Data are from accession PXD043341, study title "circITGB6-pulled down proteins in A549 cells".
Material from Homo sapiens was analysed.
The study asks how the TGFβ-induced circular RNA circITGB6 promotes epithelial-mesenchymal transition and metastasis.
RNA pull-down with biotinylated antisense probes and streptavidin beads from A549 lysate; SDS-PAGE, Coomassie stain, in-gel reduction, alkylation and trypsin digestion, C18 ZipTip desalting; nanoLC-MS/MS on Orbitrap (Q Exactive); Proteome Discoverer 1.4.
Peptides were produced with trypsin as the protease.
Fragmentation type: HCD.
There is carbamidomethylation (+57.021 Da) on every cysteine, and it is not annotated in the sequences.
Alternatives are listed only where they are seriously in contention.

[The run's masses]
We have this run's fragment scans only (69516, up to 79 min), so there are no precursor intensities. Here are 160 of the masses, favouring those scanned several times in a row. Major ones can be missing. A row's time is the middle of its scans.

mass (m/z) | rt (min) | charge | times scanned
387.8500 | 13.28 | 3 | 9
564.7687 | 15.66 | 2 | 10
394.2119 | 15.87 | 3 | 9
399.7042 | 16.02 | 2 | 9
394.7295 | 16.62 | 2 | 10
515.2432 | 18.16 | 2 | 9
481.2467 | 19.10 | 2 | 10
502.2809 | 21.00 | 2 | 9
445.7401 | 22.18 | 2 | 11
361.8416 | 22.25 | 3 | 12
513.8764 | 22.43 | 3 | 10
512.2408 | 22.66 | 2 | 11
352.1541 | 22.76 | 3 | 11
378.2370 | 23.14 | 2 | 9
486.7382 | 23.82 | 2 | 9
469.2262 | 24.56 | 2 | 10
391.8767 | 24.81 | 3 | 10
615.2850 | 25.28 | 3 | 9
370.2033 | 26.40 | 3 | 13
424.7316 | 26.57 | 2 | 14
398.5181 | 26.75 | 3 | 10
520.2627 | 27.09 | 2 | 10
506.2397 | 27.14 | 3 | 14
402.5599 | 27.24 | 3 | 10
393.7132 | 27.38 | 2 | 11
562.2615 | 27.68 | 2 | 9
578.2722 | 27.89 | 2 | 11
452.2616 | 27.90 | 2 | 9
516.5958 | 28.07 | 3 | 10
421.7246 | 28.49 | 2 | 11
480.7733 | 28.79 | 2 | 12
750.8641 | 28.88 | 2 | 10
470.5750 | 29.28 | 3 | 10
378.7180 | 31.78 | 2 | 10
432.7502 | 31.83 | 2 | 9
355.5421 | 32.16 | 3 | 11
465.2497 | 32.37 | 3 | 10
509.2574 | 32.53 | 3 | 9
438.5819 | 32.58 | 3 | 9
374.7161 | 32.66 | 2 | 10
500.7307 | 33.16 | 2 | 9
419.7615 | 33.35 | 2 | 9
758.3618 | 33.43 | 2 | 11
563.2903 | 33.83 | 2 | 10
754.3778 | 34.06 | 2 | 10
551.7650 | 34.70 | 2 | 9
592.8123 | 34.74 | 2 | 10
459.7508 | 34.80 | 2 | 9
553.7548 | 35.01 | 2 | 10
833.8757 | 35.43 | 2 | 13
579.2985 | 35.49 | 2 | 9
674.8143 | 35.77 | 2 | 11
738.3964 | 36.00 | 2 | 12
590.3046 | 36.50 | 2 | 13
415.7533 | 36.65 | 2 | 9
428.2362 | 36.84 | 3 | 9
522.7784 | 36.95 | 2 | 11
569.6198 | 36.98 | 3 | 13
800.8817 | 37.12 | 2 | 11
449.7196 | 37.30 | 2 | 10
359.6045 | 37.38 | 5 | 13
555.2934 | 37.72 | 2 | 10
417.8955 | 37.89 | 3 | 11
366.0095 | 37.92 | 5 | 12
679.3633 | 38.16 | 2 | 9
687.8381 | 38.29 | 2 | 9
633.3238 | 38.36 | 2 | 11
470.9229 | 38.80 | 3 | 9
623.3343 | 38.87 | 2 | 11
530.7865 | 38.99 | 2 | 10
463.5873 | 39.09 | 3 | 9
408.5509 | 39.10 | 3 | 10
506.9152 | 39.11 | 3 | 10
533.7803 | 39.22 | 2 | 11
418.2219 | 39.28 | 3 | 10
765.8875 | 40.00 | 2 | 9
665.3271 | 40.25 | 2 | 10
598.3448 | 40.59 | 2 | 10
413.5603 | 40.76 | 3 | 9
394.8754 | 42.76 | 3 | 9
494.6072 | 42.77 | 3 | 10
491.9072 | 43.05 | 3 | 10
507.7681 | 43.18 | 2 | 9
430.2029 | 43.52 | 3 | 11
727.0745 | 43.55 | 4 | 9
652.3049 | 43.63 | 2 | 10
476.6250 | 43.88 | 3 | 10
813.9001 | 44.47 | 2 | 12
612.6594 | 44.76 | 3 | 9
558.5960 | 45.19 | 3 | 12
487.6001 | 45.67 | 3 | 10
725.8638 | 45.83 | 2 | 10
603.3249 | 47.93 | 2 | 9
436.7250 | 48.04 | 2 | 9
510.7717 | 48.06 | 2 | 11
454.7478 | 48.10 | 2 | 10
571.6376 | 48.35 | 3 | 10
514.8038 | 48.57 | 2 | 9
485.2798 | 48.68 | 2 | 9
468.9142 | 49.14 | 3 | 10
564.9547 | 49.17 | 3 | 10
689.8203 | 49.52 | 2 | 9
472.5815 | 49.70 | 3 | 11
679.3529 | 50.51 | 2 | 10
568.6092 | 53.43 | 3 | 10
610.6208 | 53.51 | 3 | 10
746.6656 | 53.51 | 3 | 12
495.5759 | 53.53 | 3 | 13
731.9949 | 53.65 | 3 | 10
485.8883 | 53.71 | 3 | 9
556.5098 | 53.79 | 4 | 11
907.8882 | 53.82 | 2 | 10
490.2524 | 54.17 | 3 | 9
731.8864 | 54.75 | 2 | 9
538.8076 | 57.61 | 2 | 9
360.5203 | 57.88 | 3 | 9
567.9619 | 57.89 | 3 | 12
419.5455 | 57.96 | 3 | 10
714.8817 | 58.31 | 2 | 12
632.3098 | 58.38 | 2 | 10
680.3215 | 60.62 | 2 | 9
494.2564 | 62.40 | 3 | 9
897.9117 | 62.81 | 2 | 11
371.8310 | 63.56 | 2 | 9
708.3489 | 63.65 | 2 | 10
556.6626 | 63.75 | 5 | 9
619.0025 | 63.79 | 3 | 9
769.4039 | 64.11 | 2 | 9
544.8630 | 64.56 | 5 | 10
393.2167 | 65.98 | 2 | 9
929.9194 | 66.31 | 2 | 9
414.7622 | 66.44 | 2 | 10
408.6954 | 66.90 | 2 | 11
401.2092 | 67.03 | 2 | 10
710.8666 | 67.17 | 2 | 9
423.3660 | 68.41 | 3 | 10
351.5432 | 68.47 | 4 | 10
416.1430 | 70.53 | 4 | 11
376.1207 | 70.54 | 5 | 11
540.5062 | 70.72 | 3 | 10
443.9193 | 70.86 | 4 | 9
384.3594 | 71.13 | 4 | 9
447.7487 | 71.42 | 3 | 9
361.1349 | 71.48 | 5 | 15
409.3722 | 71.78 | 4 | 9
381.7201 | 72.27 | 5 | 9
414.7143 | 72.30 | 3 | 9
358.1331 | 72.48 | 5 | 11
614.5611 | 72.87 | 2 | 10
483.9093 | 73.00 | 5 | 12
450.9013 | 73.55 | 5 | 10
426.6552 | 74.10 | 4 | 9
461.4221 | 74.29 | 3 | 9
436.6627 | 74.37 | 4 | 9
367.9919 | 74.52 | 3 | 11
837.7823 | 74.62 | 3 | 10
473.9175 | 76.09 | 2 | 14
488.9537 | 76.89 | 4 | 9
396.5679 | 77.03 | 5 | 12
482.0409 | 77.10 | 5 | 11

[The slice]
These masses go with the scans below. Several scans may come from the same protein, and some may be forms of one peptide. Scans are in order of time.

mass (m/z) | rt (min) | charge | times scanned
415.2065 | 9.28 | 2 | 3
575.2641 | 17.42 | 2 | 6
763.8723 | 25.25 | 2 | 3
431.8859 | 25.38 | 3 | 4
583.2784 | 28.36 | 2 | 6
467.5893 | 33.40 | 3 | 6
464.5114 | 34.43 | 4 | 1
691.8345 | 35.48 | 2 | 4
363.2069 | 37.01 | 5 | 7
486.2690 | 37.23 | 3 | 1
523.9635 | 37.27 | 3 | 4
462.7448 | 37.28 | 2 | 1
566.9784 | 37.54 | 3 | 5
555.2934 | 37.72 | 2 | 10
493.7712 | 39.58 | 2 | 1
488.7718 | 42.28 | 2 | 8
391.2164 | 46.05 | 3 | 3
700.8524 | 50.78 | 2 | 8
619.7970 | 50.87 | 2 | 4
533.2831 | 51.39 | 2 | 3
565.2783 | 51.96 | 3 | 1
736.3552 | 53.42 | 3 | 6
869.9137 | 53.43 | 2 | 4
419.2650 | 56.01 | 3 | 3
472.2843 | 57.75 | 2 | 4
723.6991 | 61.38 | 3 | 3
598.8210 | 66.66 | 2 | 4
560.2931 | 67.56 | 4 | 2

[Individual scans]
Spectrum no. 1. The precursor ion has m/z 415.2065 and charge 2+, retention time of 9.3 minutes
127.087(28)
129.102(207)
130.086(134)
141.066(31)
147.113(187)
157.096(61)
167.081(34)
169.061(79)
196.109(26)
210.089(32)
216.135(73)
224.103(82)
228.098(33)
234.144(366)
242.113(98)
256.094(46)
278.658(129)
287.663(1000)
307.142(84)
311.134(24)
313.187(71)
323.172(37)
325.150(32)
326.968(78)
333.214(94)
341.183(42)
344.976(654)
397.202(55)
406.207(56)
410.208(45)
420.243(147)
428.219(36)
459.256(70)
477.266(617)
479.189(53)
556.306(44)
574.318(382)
Leading candidate: [Gln->pyro-Glu]-QGSPGSVSK [99%]
Protein: Insulin-like growth factor 2 mRNA-binding protein 3 (IGF2BP3, O00425)
Fragment ions:
147.11: y1
234.14: y2
333.21: y3
420.24: y4
477.27: y5
574.32: y6
287.66: y6^2
169.06: b2
256.09: b3
129.10: y1-18
130.09: y1-17
216.14: y2-18
459.26: y5-18
556.31: y6-18
278.66: y6-18^2
479.19: b6-18
141.07: a2
228.10: a3
406.21: prec-18^2
224.10: int(GSP-18)
242.11: int(GSP)
341.18: int(PGSV)

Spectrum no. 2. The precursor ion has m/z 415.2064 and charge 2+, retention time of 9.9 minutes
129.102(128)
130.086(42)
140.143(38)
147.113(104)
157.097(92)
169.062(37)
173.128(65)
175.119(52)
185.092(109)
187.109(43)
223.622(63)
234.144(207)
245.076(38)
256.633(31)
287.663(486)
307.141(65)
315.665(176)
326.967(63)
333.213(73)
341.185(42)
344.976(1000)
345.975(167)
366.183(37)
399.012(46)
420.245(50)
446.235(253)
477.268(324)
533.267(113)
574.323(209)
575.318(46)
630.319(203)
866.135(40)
The same precursor as scan 1. The peaks in common include scan 1's b2, y1, y2, y3, y4, y5, y6 and y6^2.
Leading candidate: [Gln->pyro-Glu]-QGSPGSVSK [99%]
Protein: Insulin-like growth factor 2 mRNA-binding protein 3 (IGF2BP3, O00425)
Fragment ions:
147.11: y1
234.14: y2
333.21: y3
420.25: y4
477.27: y5
574.32: y6
287.66: y6^2
169.06: b2
129.10: y1-18
130.09: y1-17
341.19: int(PGSV)

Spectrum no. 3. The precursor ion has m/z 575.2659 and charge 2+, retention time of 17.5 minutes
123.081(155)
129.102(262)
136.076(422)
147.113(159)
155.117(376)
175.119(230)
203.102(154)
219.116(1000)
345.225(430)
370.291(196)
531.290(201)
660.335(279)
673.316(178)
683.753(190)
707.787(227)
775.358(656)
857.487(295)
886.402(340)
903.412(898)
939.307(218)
Leading candidate: M[Oxidation]VQDEADGIR [99%]
Protein: Sorting nexin-33 (SNX33, Q8WV41)
Fragment ions:
175.12: y1
345.23: y3
531.29: y5
660.34: y6
775.36: y7
903.41: y8
886.40: y8-17
219.12: a2

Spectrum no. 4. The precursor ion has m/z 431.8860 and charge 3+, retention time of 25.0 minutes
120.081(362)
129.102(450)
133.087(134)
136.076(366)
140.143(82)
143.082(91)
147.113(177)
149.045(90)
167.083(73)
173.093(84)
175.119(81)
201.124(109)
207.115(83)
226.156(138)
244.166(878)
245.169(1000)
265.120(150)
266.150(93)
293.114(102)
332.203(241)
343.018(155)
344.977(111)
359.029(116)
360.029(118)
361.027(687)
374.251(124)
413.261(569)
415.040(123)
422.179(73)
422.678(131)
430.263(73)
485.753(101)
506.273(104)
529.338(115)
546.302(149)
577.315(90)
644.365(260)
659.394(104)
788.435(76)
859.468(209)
Leading candidate: AAYEAELGDARK [99%]
Protein: Prelamin-A/C (LMNA, P02545)
Fragment ions:
147.11: y1
374.25: y3
546.30: y5
659.39: y6
788.44: y7
859.47: y8
143.08: b2
129.10: y1-18
485.75: y9-18^2
136.08: Y immonium

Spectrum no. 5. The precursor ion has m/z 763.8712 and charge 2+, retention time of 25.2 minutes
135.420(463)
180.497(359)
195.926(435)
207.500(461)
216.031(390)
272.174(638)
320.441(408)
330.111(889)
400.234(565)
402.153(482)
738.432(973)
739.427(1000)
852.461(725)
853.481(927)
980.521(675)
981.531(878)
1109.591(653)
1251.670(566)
Leading candidate: EM[Oxidation]AAQQNPLQQPR [90%]
Protein: Insulin-like growth factor 2 mRNA-binding protein 3 (IGF2BP3, O00425)
Fragment ions:
272.17: y2
400.23: y3
738.43: y6
980.52: y8
330.11: b3-18

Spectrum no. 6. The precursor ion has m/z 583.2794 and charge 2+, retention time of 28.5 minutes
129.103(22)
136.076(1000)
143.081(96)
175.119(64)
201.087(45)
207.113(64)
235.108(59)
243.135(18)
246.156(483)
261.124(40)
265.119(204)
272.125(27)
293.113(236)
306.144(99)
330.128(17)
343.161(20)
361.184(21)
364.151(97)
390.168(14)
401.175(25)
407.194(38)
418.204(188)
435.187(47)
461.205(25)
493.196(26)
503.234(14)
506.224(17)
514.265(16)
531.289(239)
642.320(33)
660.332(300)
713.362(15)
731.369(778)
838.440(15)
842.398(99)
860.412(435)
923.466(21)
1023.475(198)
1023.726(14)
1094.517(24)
Against scan 4, the neutral mass is about 128.09 Da lighter. Shared peaks include that scan's b2. Moved by the same mass: that scan's y3 to 246.16 (y2 here), y5 to 418.20 (y4 here), y6 to 531.29 (y5 here), y7 to 660.33 (y6 here), y8 to 731.37 (y7 here).
Leading candidate: AAYEAELGDAR [99%]
Protein: Prelamin-A/C (LMNA, P02545)
Fragment ions:
175.12: y1
246.16: y2
361.18: y3
418.20: y4
531.29: y5
660.33: y6
731.37: y7
860.41: y8
1023.48: y9
1094.52: y10
143.08: b2
306.14: b3
435.19: b4
506.22: b5
401.18: y4-17
514.27: y5-17
642.32: y6-18
713.36: y7-18
842.40: y8-18
503.23: y9-18^2
407.19: a4
201.09: int(EA)
207.11: int(AY-28)
235.11: int(AY)
243.14: int(EL)
265.12: int(YE-28)
293.11: int(YE)
330.13: int(EAE)
364.15: int(AYE)
493.20: int(YEAE)
136.08: Y immonium

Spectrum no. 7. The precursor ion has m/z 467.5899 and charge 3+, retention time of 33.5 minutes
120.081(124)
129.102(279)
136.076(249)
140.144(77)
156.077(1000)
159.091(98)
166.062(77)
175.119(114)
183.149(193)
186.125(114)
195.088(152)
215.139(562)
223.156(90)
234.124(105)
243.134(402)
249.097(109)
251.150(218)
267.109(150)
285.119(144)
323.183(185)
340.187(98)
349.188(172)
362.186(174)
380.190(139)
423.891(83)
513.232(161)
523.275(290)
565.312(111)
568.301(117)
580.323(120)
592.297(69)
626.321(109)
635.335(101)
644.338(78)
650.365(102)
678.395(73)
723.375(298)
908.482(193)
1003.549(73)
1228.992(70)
Leading candidate: IELHGKPIEVEH [99%]
Protein: Insulin-like growth factor 2 mRNA-binding protein 3 (IGF2BP3, O00425)
Fragment ions:
156.08: y1
285.12: y2
513.23: y4
626.32: y5
723.38: y6
362.19: y6^2
908.48: y8
523.28: y9^2
349.19: y9^3
644.34: y11^2
243.13: b2
678.40: b6
267.11: y2-18
635.34: y11-18^2
215.14: a2
186.13: int(GK)
195.09: int(HG)
223.16: int(LH-28)
251.15: int(LH)
323.18: int(HGK)
340.19: int(PIE)
568.30: int(PIEVE)

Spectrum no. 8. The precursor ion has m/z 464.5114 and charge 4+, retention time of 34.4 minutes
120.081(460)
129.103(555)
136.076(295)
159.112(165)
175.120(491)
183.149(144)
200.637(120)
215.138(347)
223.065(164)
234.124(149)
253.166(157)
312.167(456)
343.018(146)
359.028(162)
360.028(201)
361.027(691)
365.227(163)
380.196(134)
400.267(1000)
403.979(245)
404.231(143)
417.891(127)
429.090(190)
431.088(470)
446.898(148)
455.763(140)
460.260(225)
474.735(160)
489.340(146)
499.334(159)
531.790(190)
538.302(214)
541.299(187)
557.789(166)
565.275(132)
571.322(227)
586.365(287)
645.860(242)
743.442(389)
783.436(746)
Leading candidate: ELHGKPIEVEHSVPKR [90%]
Protein: Insulin-like growth factor 2 mRNA-binding protein 3 (IGF2BP3, O00425)
Fragment ions:
175.12: y1
400.27: y3
200.64: y3^2
499.33: y4
586.37: y5
645.86: y11^2
538.30: y14^3
403.98: y14^4
380.20: b3
531.79: y9-18^2
215.14: a2
460.26: prec-17^4
404.23: y14^4 isotope

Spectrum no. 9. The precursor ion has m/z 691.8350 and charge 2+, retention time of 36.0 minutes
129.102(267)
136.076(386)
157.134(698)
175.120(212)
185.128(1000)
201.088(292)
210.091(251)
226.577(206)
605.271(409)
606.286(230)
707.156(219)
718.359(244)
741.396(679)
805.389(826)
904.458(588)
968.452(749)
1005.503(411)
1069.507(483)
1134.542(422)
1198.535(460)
Leading candidate: IAETYSIEM[Oxidation]GPR [99%]
Protein: Sorting nexin-33 (SNX33, Q8WV41)
Fragment ions:
175.12: y1
605.27: y5
718.36: y6
805.39: y7
968.45: y8
1069.51: y9
1198.54: y10
185.13: b2
904.46: y8-64
1005.50: y9-64
1134.54: y10-64
157.13: a2
201.09: int(AE)
136.08: Y immonium

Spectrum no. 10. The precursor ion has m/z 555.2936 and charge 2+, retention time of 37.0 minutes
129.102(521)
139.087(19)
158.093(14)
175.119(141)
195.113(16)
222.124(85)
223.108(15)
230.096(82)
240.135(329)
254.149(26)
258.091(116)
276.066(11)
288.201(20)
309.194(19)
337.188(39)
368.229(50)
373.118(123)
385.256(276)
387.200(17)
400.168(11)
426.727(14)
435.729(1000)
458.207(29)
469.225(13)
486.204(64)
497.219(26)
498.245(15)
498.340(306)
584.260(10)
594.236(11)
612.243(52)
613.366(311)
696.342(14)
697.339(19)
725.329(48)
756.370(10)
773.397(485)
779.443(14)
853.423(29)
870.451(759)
Leading candidate: [Gln->pyro-Glu]-QKPCDLPLR [99%]
Protein: Insulin-like growth factor 2 mRNA-binding protein 3 (IGF2BP3, O00425)
Fragment ions:
175.12: y1
288.20: y2
385.26: y3
498.34: y4
613.37: y5
773.40: y6
387.20: y6^2
870.45: y7
435.73: y7^2
240.14: b2
337.19: b3
497.22: b4
612.24: b5
725.33: b6
158.09: y1-17
368.23: y3-17
756.37: y6-17
853.42: y7-17
426.73: y7-18^2
222.12: b2-18
223.11: b2-17
594.24: b5-18
309.19: a3
469.23: a4
697.34: a6
230.10: int(PC-28)
258.09: int(PC)
276.07: int(CD)
373.12: int(PCD)
486.20: int(PCDL)
696.34: int(PCDLPL)

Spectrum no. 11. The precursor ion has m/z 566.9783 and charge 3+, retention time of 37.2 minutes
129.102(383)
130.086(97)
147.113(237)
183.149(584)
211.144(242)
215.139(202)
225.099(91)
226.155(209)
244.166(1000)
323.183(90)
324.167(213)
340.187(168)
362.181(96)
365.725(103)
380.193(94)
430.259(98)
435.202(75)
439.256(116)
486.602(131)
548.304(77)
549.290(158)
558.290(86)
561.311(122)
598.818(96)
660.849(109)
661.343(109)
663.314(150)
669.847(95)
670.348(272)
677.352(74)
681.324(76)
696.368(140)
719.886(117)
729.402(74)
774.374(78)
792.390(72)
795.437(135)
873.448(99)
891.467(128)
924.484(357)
Leading candidate: ELHGKPIEVEHSVPK [99%]
Protein: Insulin-like growth factor 2 mRNA-binding protein 3 (IGF2BP3, O00425)
Fragment ions:
147.11: y1
244.17: y2
696.37: y6
795.44: y7
924.48: y8
380.19: b3
129.10: y1-18
130.09: y1-17
226.16: y2-18
362.18: b3-18
558.29: b10-17^2
669.85: b12-18^2
215.14: a2
183.15: int(PI-28)
211.14: int(PI)
225.10: int(HS)
323.18: int(HGK)
324.17: int(HSV)
340.19: int(PIE)
439.26: int(PIEV)

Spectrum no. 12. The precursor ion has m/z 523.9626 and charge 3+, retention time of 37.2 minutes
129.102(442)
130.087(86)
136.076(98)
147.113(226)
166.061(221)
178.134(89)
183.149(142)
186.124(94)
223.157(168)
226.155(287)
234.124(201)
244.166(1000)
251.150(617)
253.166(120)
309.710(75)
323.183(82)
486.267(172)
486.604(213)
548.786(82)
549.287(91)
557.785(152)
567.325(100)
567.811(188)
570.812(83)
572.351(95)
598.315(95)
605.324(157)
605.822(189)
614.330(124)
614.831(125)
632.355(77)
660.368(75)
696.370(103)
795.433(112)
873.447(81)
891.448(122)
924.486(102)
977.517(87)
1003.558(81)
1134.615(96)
Against scan 11, the neutral mass is about 129.05 Da lighter. The peaks in common include scan 11's y1, y2, y6, y7 and y8. Shifted by that mass: that scan's b3 to 251.15 (b2 here).
Leading candidate: LHGKPIEVEHSVPK [99%]
Protein: Insulin-like growth factor 2 mRNA-binding protein 3 (IGF2BP3, O00425)
Fragment ions:
147.11: y1
244.17: y2
567.33: y5
696.37: y6
795.43: y7
924.49: y8
1134.62: y10
567.81: y10^2
660.37: y12^2
486.27: y13^3
251.15: b2
1003.56: b9
570.81: b10^2
614.33: b11^2
129.10: y1-18
130.09: y1-17
226.16: y2-18
605.32: b11-18^2
605.82: b11-17^2
223.16: a2
186.12: int(GK)
323.18: int(HGK)
486.60: y13^3 isotope
614.83: b11^2 isotope

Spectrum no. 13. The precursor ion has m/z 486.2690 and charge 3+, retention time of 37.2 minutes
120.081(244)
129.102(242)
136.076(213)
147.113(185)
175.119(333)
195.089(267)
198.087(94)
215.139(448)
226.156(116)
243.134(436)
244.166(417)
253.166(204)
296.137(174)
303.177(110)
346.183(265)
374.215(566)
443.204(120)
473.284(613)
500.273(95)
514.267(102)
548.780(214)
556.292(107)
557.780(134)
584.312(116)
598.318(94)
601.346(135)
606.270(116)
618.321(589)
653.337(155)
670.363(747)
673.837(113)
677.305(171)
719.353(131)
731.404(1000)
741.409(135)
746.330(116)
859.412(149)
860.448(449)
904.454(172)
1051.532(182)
Relative to scan 12, the neutral mass is about 113.08 Da lighter. Recurring here: scan 12's y1 and y2. Moved by the same mass, divided by the ion's charge: that scan's b10^2 to 514.27 (b9^2 here), b11^2 to 557.78 (b10^2 here).
Leading candidate: HGKPIEVEHSVPK [75%]
Protein: Insulin-like growth factor 2 mRNA-binding protein 3 (IGF2BP3, O00425), if the peptide is right
Fragment ions:
147.11: y1
244.17: y2
195.09: b2
514.27: b9^2
557.78: b10^2
129.10: y1-18
226.16: y2-18
548.78: b10-18^2
598.32: b11-18^2

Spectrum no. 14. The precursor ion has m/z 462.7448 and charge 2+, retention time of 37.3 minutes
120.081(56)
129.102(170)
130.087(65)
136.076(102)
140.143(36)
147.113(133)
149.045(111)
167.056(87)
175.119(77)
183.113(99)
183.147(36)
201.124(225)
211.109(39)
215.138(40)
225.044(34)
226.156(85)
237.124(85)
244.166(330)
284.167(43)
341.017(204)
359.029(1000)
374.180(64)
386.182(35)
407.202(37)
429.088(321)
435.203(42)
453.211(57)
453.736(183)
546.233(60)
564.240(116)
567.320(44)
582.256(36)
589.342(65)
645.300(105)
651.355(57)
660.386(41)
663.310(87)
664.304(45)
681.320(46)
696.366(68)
Against scan 12, the neutral mass is about 645.39 Da lighter. Recurring here: scan 12's y1, y2, y5 and y6.
Leading candidate: EVEHSVPK [99%]
Protein: Insulin-like growth factor 2 mRNA-binding protein 3 (IGF2BP3, O00425)
Fragment ions:
147.11: y1
244.17: y2
567.32: y5
284.17: y5^2
696.37: y6
582.26: b5
681.32: b6
129.10: y1-18
130.09: y1-17
226.16: y2-18
211.11: b2-18
564.24: b5-18
663.31: b6-18
201.12: a2
453.74: prec-18^2
453.21: int(VEHS)

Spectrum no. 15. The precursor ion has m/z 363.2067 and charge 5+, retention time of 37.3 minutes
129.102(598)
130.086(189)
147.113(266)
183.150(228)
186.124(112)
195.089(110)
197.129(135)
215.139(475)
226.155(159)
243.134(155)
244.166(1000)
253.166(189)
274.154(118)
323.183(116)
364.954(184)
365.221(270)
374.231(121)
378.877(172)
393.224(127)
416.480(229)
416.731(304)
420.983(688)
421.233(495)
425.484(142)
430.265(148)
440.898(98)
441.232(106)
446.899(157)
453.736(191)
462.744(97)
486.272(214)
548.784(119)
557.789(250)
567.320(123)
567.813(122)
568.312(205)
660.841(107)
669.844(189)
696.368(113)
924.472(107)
Compared with scan 11, this peptide measures about 113.08 Da heavier. The peaks in common include that scan's y1, y2, y6 and y8.
Leading candidate: IELHGKPIEVEHSVPK [99%]
Protein: Insulin-like growth factor 2 mRNA-binding protein 3 (IGF2BP3, O00425)
Fragment ions:
147.11: y1
244.17: y2
430.27: y4
567.32: y5
696.37: y6
924.47: y8
462.74: y8^2
567.81: y10^2
378.88: y10^3
486.27: y13^3
243.13: b2
129.10: y1-18
130.09: y1-17
226.16: y2-18
453.74: y8-18^2
215.14: a2
323.18: int(HGK)

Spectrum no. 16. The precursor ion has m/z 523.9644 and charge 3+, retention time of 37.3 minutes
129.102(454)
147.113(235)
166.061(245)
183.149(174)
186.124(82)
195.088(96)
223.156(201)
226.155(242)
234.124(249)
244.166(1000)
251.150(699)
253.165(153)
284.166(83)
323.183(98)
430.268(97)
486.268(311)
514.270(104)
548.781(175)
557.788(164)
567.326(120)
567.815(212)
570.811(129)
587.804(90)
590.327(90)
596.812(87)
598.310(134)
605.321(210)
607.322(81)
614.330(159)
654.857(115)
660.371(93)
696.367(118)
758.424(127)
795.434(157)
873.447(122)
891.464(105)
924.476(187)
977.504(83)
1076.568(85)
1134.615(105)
Same precursor as scan 12 and at about the same time. Shared peaks include that scan's y5, y6, y7, y8, y10, y10^2, y12^2 and y13^3.
Leading candidate: LHGKPIEVEHSVPK [99%]
Protein: Insulin-like growth factor 2 mRNA-binding protein 3 (IGF2BP3, O00425)
Fragment ions:
147.11: y1
244.17: y2
430.27: y4
567.33: y5
284.17: y5^2
696.37: y6
795.43: y7
924.48: y8
1134.62: y10
567.82: y10^2
660.37: y12^2
486.27: y13^3
251.15: b2
570.81: b10^2
614.33: b11^2
129.10: y1-18
226.16: y2-18
758.42: b7-17
605.32: b11-18^2
654.86: b12-18^2
223.16: a2
186.12: int(GK)
195.09: int(HG)
323.18: int(HGK)

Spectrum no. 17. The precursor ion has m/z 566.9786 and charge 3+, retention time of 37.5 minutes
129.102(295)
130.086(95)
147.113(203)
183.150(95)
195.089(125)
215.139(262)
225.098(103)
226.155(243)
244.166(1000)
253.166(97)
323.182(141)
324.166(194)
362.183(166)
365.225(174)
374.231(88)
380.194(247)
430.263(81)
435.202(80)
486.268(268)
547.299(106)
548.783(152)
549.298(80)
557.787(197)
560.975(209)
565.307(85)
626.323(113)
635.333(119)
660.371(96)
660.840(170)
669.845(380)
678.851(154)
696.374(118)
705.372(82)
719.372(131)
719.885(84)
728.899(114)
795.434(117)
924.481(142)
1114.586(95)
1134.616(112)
The same precursor as scan 11 and at about the same time. Recurring here: that scan's b3, y1, y2, y6, y7 and y8.
Leading candidate: ELHGKPIEVEHSVPK [99%]
Protein: Insulin-like growth factor 2 mRNA-binding protein 3 (IGF2BP3, O00425)
Fragment ions:
147.11: y1
244.17: y2
430.26: y4
696.37: y6
795.43: y7
924.48: y8
1134.62: y10
660.37: y12^2
728.90: y13^2
486.27: y13^3
380.19: b3
565.31: b5
635.33: b11^2
678.85: b12^2
129.10: y1-18
130.09: y1-17
226.16: y2-18
362.18: b3-18
547.30: b5-18
1114.59: b10-18
626.32: b11-18^2
669.85: b12-18^2
719.37: b13-18^2
215.14: a2
560.98: prec-18^3
195.09: int(HG)
225.10: int(HS)
323.18: int(HGK)
324.17: int(HSV)

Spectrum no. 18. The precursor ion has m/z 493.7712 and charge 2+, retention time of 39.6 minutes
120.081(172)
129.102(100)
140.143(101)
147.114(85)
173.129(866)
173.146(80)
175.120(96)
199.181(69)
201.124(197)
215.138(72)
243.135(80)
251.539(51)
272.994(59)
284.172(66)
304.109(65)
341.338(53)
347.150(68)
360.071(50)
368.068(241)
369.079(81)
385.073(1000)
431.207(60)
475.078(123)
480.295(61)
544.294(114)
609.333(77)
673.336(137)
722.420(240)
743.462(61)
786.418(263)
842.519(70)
Leading candidate: SILEIM[Oxidation]HK [99%]
Protein: Insulin-like growth factor 2 mRNA-binding protein 3 (IGF2BP3, O00425)
Fragment ions:
147.11: y1
284.17: y2
431.21: y3
544.29: y4
673.34: y5
786.42: y6
201.12: b2
129.10: y1-18
480.30: y4-64
609.33: y5-64
722.42: y6-64
173.13: a2

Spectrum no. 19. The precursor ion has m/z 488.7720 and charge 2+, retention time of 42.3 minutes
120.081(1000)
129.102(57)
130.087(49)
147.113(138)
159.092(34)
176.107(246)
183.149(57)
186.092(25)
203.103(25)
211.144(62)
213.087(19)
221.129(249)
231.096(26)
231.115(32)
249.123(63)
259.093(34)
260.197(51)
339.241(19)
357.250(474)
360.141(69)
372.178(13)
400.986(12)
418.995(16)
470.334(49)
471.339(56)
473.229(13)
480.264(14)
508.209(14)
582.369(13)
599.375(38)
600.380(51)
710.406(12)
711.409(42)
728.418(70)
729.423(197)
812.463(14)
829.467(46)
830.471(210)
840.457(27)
Leading candidate: FTEEIPLK [99%]
Protein: Insulin-like growth factor 2 mRNA-binding protein 3 (IGF2BP3, O00425)
Fragment ions:
147.11: y1
260.20: y2
357.25: y3
470.33: y4
599.38: y5
728.42: y6
829.47: y7
249.12: b2
129.10: y1-18
130.09: y1-17
339.24: y3-18
710.41: y6-18
231.12: b2-18
221.13: a2
183.15: int(IP-28)
203.10: int(TE-28)
211.14: int(IP)
213.09: int(TE-18)
231.10: int(TE)
259.09: int(EE)
360.14: int(TEE)
372.18: int(EEI)
120.08: F immonium

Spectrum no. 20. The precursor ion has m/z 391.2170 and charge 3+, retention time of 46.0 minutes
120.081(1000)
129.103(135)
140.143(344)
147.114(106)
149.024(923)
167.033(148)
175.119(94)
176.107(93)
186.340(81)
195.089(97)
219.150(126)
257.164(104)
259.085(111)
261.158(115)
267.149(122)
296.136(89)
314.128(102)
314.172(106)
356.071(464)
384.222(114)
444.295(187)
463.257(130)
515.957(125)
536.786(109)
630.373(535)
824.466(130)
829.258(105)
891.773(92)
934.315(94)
Leading candidate: VFTGHWAVVR [99%]
Protein: Endonuclease/exonuclease/phosphatase family domain-containing protein 1 (EEPD1, Q7L9B9)
Fragment ions:
175.12: y1
444.30: y4
630.37: y5
384.22: y6^2
824.47: y7
463.26: y8^2
536.79: y9^2
257.16: y2-17
219.15: a2
195.09: int(GH)
296.14: int(TGH)
120.08: F immonium

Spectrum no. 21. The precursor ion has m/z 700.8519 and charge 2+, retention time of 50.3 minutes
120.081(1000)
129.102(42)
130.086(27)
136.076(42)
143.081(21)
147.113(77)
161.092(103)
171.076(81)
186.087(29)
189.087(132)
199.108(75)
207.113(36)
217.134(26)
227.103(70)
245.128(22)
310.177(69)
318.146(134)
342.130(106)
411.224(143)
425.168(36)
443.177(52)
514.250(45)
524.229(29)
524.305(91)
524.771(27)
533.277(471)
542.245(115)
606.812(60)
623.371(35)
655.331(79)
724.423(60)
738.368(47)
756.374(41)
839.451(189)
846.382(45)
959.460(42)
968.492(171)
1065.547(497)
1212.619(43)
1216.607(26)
Leading candidate: TSFPEDTVITYK [99%]
Protein: Complement decay-accelerating factor (CD55, P08174)
Fragment ions:
147.11: y1
310.18: y2
411.22: y3
524.31: y4
623.37: y5
724.42: y6
839.45: y7
968.49: y8
1065.55: y9
533.28: y9^2
1212.62: y10
606.81: y10^2
189.09: b2
129.10: y1-18
130.09: y1-17
171.08: b2-18
318.15: b3-18
161.09: a2
199.11: int(PE-28)
217.13: int(FP-28)
227.10: int(PE)
245.13: int(FP)
342.13: int(PED)
443.18: int(PEDT)
542.25: int(PEDTV)
655.33: int(PEDTVI)
120.08: F immonium
136.08: Y immonium

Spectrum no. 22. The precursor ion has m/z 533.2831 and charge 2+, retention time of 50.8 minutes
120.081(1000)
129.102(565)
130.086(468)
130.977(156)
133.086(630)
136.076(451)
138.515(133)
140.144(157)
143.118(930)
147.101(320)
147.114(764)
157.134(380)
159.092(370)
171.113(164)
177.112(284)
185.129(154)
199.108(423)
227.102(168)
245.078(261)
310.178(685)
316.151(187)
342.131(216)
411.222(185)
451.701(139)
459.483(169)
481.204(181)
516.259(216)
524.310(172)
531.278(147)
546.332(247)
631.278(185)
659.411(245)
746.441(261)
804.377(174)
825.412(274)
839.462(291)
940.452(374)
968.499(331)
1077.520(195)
Relative to scan 21, the neutral mass is about 335.14 Da lighter. The peaks in common include that scan's y1, y2, y3, y4, y7 and y8.
Leading candidate: PEDTVITYK [90%]
Protein: Complement decay-accelerating factor (CD55, P08174)
Fragment ions:
147.11: y1
310.18: y2
411.22: y3
524.31: y4
839.46: y7
968.50: y8
227.10: b2
342.13: b3
129.10: y1-18
130.09: y1-17
199.11: a2
316.15: int(DTV)
136.08: Y immonium

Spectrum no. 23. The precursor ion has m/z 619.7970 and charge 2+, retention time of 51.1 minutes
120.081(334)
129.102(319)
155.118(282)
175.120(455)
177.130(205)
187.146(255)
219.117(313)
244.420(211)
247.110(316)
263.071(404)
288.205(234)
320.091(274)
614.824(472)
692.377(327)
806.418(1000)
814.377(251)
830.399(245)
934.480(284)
Leading candidate: M[Oxidation]DGINAAFLDR [99%]
Protein: Endonuclease/exonuclease/phosphatase family domain-containing protein 1 (EEPD1, Q7L9B9)
Fragment ions:
175.12: y1
692.38: y6
806.42: y7
263.07: b2
320.09: b3
120.08: F immonium

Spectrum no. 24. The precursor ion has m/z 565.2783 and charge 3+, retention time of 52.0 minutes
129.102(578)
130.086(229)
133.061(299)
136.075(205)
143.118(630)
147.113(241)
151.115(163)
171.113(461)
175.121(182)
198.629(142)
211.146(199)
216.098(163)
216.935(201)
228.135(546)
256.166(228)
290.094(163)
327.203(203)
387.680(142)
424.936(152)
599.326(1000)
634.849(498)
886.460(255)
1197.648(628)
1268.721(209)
Leading candidate: no reliable match

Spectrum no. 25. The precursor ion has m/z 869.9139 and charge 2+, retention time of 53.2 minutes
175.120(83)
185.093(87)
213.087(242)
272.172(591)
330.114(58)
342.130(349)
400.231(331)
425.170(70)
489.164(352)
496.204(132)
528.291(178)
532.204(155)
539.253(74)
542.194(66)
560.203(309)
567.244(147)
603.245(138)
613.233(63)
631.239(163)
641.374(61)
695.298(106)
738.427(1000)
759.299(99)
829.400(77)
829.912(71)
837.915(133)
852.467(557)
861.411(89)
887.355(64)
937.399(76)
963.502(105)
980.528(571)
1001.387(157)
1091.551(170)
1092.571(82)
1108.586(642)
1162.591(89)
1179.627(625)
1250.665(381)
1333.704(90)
Compared with scan 5, the neutral mass is about 212.09 Da heavier. The peaks in common include that scan's y2, y3, y6 and y8.
Leading candidate: PDEM[Oxidation]AAQQNPLQQPR [99%]
Protein: Insulin-like growth factor 2 mRNA-binding protein 3 (IGF2BP3, O00425)
Fragment ions:
175.12: y1
272.17: y2
400.23: y3
528.29: y4
641.37: y5
738.43: y6
852.47: y7
980.53: y8
1108.59: y9
1179.63: y10
1250.67: y11
213.09: b2
342.13: b3
489.16: b4
560.20: b5
631.24: b6
759.30: b7
887.36: b8
963.50: y8-17
1091.55: y9-17
1162.59: y10-17
1333.70: y12-64
425.17: b4-64
496.20: b5-64
542.19: b5-18
567.24: b6-64
613.23: b6-18
695.30: b7-64
937.40: b9-64
185.09: a2
532.20: a5
603.25: a6
837.92: prec-64^2

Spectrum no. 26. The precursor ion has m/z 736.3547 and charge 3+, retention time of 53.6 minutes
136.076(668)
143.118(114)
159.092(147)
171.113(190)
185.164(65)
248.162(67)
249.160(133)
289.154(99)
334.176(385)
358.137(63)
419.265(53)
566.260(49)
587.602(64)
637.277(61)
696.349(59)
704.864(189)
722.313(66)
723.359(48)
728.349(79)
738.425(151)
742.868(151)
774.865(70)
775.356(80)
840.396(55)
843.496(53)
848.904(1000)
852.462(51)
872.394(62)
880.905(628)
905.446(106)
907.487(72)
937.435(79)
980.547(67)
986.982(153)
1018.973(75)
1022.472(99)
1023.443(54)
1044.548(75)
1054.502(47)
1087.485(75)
Leading candidate: VAYIPDEM[Oxidation]AAQQNPLQQPR with a sodium ion in place of a proton (+21.982 Da); the site is not settled [40%]
Protein: Insulin-like growth factor 2 mRNA-binding protein 3 (IGF2BP3, O00425), if the peptide is right
Fragment ions:
738.43: y6
852.46: y7
980.55: y8
774.87: y13^2
880.91: y15^2
937.44: y16^2
1018.97: y17^2
1054.50: y18^2
171.11: b2
334.18: b3
742.87: y13-64^2
848.90: y15-64^2
872.39: y15-17^2
905.45: y16-64^2
986.98: y17-64^2
143.12: a2
136.08: Y immonium

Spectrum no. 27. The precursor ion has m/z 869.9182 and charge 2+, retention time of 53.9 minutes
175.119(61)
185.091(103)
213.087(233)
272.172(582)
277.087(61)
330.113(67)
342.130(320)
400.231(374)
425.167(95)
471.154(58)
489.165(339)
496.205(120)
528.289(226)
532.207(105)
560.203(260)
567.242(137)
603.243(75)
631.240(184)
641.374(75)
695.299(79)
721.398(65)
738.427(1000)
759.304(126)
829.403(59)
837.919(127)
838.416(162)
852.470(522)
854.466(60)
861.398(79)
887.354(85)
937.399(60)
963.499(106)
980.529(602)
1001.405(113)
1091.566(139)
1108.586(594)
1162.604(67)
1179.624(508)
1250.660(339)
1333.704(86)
The same precursor as scan 25. Shared peaks include scan 25's y4, y5, y6, y7, y8, y9, y10 and y11.
Leading candidate: PDEM[Oxidation]AAQQNPLQQPR [99%]
Protein: Insulin-like growth factor 2 mRNA-binding protein 3 (IGF2BP3, O00425)
Fragment ions:
175.12: y1
272.17: y2
400.23: y3
528.29: y4
641.37: y5
738.43: y6
852.47: y7
980.53: y8
1108.59: y9
1179.62: y10
1250.66: y11
213.09: b2
342.13: b3
489.17: b4
560.20: b5
631.24: b6
759.30: b7
887.35: b8
1001.41: b9
721.40: y6-17
963.50: y8-17
1091.57: y9-17
1162.60: y10-17
1333.70: y12-64
425.17: b4-64
471.15: b4-18
496.21: b5-64
567.24: b6-64
695.30: b7-64
937.40: b9-64
185.09: a2
532.21: a5
603.24: a6
837.92: prec-64^2
861.40: prec-17^2
277.09: int(EM[Oxidation])
838.42: prec-64^2 isotope

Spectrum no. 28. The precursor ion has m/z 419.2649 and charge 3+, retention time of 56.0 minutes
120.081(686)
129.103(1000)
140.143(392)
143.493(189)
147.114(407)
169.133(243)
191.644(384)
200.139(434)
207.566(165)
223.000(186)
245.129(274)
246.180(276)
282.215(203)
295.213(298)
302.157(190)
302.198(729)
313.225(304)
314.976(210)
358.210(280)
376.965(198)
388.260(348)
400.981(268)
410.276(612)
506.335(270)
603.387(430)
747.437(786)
Leading candidate: AKIPVSGPFLVK [99%]
Protein: Insulin-like growth factor 2 mRNA-binding protein 3 (IGF2BP3, O00425)
Fragment ions:
147.11: y1
246.18: y2
506.34: y4
603.39: y5
302.20: y5^2
747.44: y7
200.14: b2
313.23: b3
410.28: b4
129.10: y1-18
295.21: b3-18
245.13: int(PF)
358.21: int(PFL)
120.08: F immonium

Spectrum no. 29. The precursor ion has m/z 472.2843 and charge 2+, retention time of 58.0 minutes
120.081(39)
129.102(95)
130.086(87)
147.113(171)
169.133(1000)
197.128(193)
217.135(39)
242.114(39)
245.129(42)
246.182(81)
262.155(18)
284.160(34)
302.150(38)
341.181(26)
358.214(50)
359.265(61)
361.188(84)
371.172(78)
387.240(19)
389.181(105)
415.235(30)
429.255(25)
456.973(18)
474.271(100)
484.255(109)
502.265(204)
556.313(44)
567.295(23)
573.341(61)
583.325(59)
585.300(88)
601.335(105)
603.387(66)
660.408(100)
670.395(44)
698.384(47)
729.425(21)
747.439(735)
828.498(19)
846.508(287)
Against scan 28, the neutral mass is about 312.22 Da lighter. The peaks in common include that scan's y1, y2, y5 and y7.
Leading candidate: PVSGPFLVK [99%]
Protein: Insulin-like growth factor 2 mRNA-binding protein 3 (IGF2BP3, O00425)
Fragment ions:
147.11: y1
246.18: y2
359.27: y3
603.39: y5
660.41: y6
747.44: y7
846.51: y8
197.13: b2
284.16: b3
341.18: b4
585.30: b6
698.38: b7
129.10: y1-18
130.09: y1-17
729.43: y7-18
828.50: y8-18
567.30: b6-18
169.13: a2
670.40: a7
217.14: int(PF-28)
242.11: int(SGP)
245.13: int(PF)
302.15: int(GPF)
358.21: int(PFL)
389.18: int(SGPF)
415.24: int(GPFL)
120.08: F immonium

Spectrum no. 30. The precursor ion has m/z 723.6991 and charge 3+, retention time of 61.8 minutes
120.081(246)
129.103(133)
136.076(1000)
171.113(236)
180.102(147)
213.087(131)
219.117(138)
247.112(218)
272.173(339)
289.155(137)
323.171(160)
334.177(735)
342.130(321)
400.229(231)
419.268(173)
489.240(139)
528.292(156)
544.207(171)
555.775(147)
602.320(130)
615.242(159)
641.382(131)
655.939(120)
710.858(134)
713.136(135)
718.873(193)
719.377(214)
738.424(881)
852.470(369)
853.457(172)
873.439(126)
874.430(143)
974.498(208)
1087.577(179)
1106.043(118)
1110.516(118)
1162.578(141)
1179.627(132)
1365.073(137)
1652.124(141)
Compared with scan 27, the neutral mass is about 430.25 Da heavier. The peaks in common include that scan's y2, y3, y4, y5, y6, y7 and y10.
Leading candidate: VAYIPDEMAAQQNPLQQPR [99%]
Protein: Insulin-like growth factor 2 mRNA-binding protein 3 (IGF2BP3, O00425)
Fragment ions:
272.17: y2
400.23: y3
528.29: y4
641.38: y5
738.42: y6
852.47: y7
1179.63: y10
171.11: b2
334.18: b3
1162.58: y10-17
213.09: int(PD)
342.13: int(PDE)
544.21: int(PDEMA)
615.24: int(PDEMAA)
136.08: Y immonium

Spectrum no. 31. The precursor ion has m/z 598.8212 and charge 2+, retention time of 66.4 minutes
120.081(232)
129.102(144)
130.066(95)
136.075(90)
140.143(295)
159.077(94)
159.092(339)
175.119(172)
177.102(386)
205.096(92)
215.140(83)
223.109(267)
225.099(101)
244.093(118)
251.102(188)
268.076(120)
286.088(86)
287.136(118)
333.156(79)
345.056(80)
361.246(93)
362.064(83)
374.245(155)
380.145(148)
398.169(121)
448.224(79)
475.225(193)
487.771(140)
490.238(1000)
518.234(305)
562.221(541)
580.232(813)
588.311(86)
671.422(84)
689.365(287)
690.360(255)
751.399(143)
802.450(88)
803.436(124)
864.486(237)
Leading candidate: GFQLENFTLK [70%]
Protein: Insulin-like growth factor 2 mRNA-binding protein 3 (IGF2BP3, O00425), if the peptide is right
Fragment ions:
361.25: y3
751.40: y6
864.49: y7
205.10: b2
333.16: b3
129.10: y1-18
487.77: y8-18^2
177.10: a2
120.08: F immonium

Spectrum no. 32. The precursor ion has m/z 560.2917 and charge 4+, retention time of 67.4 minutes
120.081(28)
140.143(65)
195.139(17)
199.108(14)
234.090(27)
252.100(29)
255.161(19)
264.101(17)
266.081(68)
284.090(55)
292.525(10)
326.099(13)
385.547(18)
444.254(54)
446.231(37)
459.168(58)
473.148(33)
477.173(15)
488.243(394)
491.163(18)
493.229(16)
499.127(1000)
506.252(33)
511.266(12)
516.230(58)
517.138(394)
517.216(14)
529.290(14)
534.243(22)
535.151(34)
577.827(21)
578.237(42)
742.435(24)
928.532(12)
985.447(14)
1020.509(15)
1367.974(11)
Leading candidate: M[Oxidation]GQRPAAGAEVPESVFLHLGR [90%]
Protein: Tumor necrosis factor alpha-induced protein 2 (TNFAIP2, Q03169)
Fragment ions:
742.44: y6
928.53: y8
529.29: y9^2
385.55: y10^3
985.45: b10
493.23: b10^2
534.24: b11-17^2
120.08: F immonium

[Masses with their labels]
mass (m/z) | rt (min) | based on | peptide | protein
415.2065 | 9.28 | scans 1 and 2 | [Gln->pyro-Glu]-QGSPGSVSK | IGF2BP3
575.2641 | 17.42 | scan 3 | M[Oxidation]VQDEADGIR | SNX33
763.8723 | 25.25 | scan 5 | EM[Oxidation]AAQQNPLQQPR | IGF2BP3
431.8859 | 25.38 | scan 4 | AAYEAELGDARK | LMNA
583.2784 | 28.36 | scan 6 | AAYEAELGDAR | LMNA
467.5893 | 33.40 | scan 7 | IELHGKPIEVEH | IGF2BP3
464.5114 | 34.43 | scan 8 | ELHGKPIEVEHSVPKR | IGF2BP3
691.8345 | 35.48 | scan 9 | IAETYSIEM[Oxidation]GPR | SNX33
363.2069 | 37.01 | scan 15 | IELHGKPIEVEHSVPK | IGF2BP3
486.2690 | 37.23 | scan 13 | HGKPIEVEHSVPK (uncertain) | IGF2BP3, if the peptide is right
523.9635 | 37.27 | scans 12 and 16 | LHGKPIEVEHSVPK | IGF2BP3
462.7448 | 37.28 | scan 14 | EVEHSVPK | IGF2BP3
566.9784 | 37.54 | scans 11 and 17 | ELHGKPIEVEHSVPK | IGF2BP3
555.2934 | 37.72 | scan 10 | [Gln->pyro-Glu]-QKPCDLPLR | IGF2BP3
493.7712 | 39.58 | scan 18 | SILEIM[Oxidation]HK | IGF2BP3
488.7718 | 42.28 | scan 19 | FTEEIPLK | IGF2BP3
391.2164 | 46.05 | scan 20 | VFTGHWAVVR | EEPD1
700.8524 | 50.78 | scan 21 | TSFPEDTVITYK | CD55
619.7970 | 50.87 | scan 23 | M[Oxidation]DGINAAFLDR | EEPD1
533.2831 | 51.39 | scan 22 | PEDTVITYK | CD55
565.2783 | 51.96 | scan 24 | no label | -
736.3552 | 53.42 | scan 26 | VAYIPDEM[Oxidation]AAQQNPLQQPR plus a sodium ion in place of a proton (+21.982 Da), site not determined (only a guess) | IGF2BP3, if the peptide is right
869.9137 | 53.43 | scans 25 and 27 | PDEM[Oxidation]AAQQNPLQQPR | IGF2BP3
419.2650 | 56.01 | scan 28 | AKIPVSGPFLVK | IGF2BP3
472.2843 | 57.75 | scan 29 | PVSGPFLVK | IGF2BP3
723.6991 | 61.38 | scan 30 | VAYIPDEMAAQQNPLQQPR | IGF2BP3
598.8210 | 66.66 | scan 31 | GFQLENFTLK (uncertain) | IGF2BP3, if the peptide is right
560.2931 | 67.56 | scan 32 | M[Oxidation]GQRPAAGAEVPESVFLHLGR | TNFAIP2

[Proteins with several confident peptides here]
- Scans 1, 2, 5, 7, 8, 10, 11, 12, 14, 15, 16, 17, 18, 19, 25, 27, 28, 29 and 30: 15 peptides of Insulin-like growth factor 2 mRNA-binding protein 3 (IGF2BP3, O00425). These scans cover residues 25-36, 61-77, 151-169, 182-199, 259-266 and 273-280 of its 579 residues. Scans 13, 26 and 31 may belong here too.
- Scans 3 and 9: 2 peptides of Sorting nexin-33 (SNX33, Q8WV41). These scans cover residues 208-219 and 508-517 of its 574 residues.
- Scans 4 and 6: 2 peptides of Prelamin-A/C (LMNA, P02545). These scans cover residues 79-90 of its 664 residues.
- Scans 20 and 23: 2 peptides of Endonuclease/exonuclease/phosphatase family domain-containing protein 1 (EEPD1, Q7L9B9). These scans cover residues 180-190 and 501-510 of its 569 residues.
- Scans 21 and 22: 2 peptides of Complement decay-accelerating factor (CD55, P08174). These scans cover residues 53-64 of its 381 residues.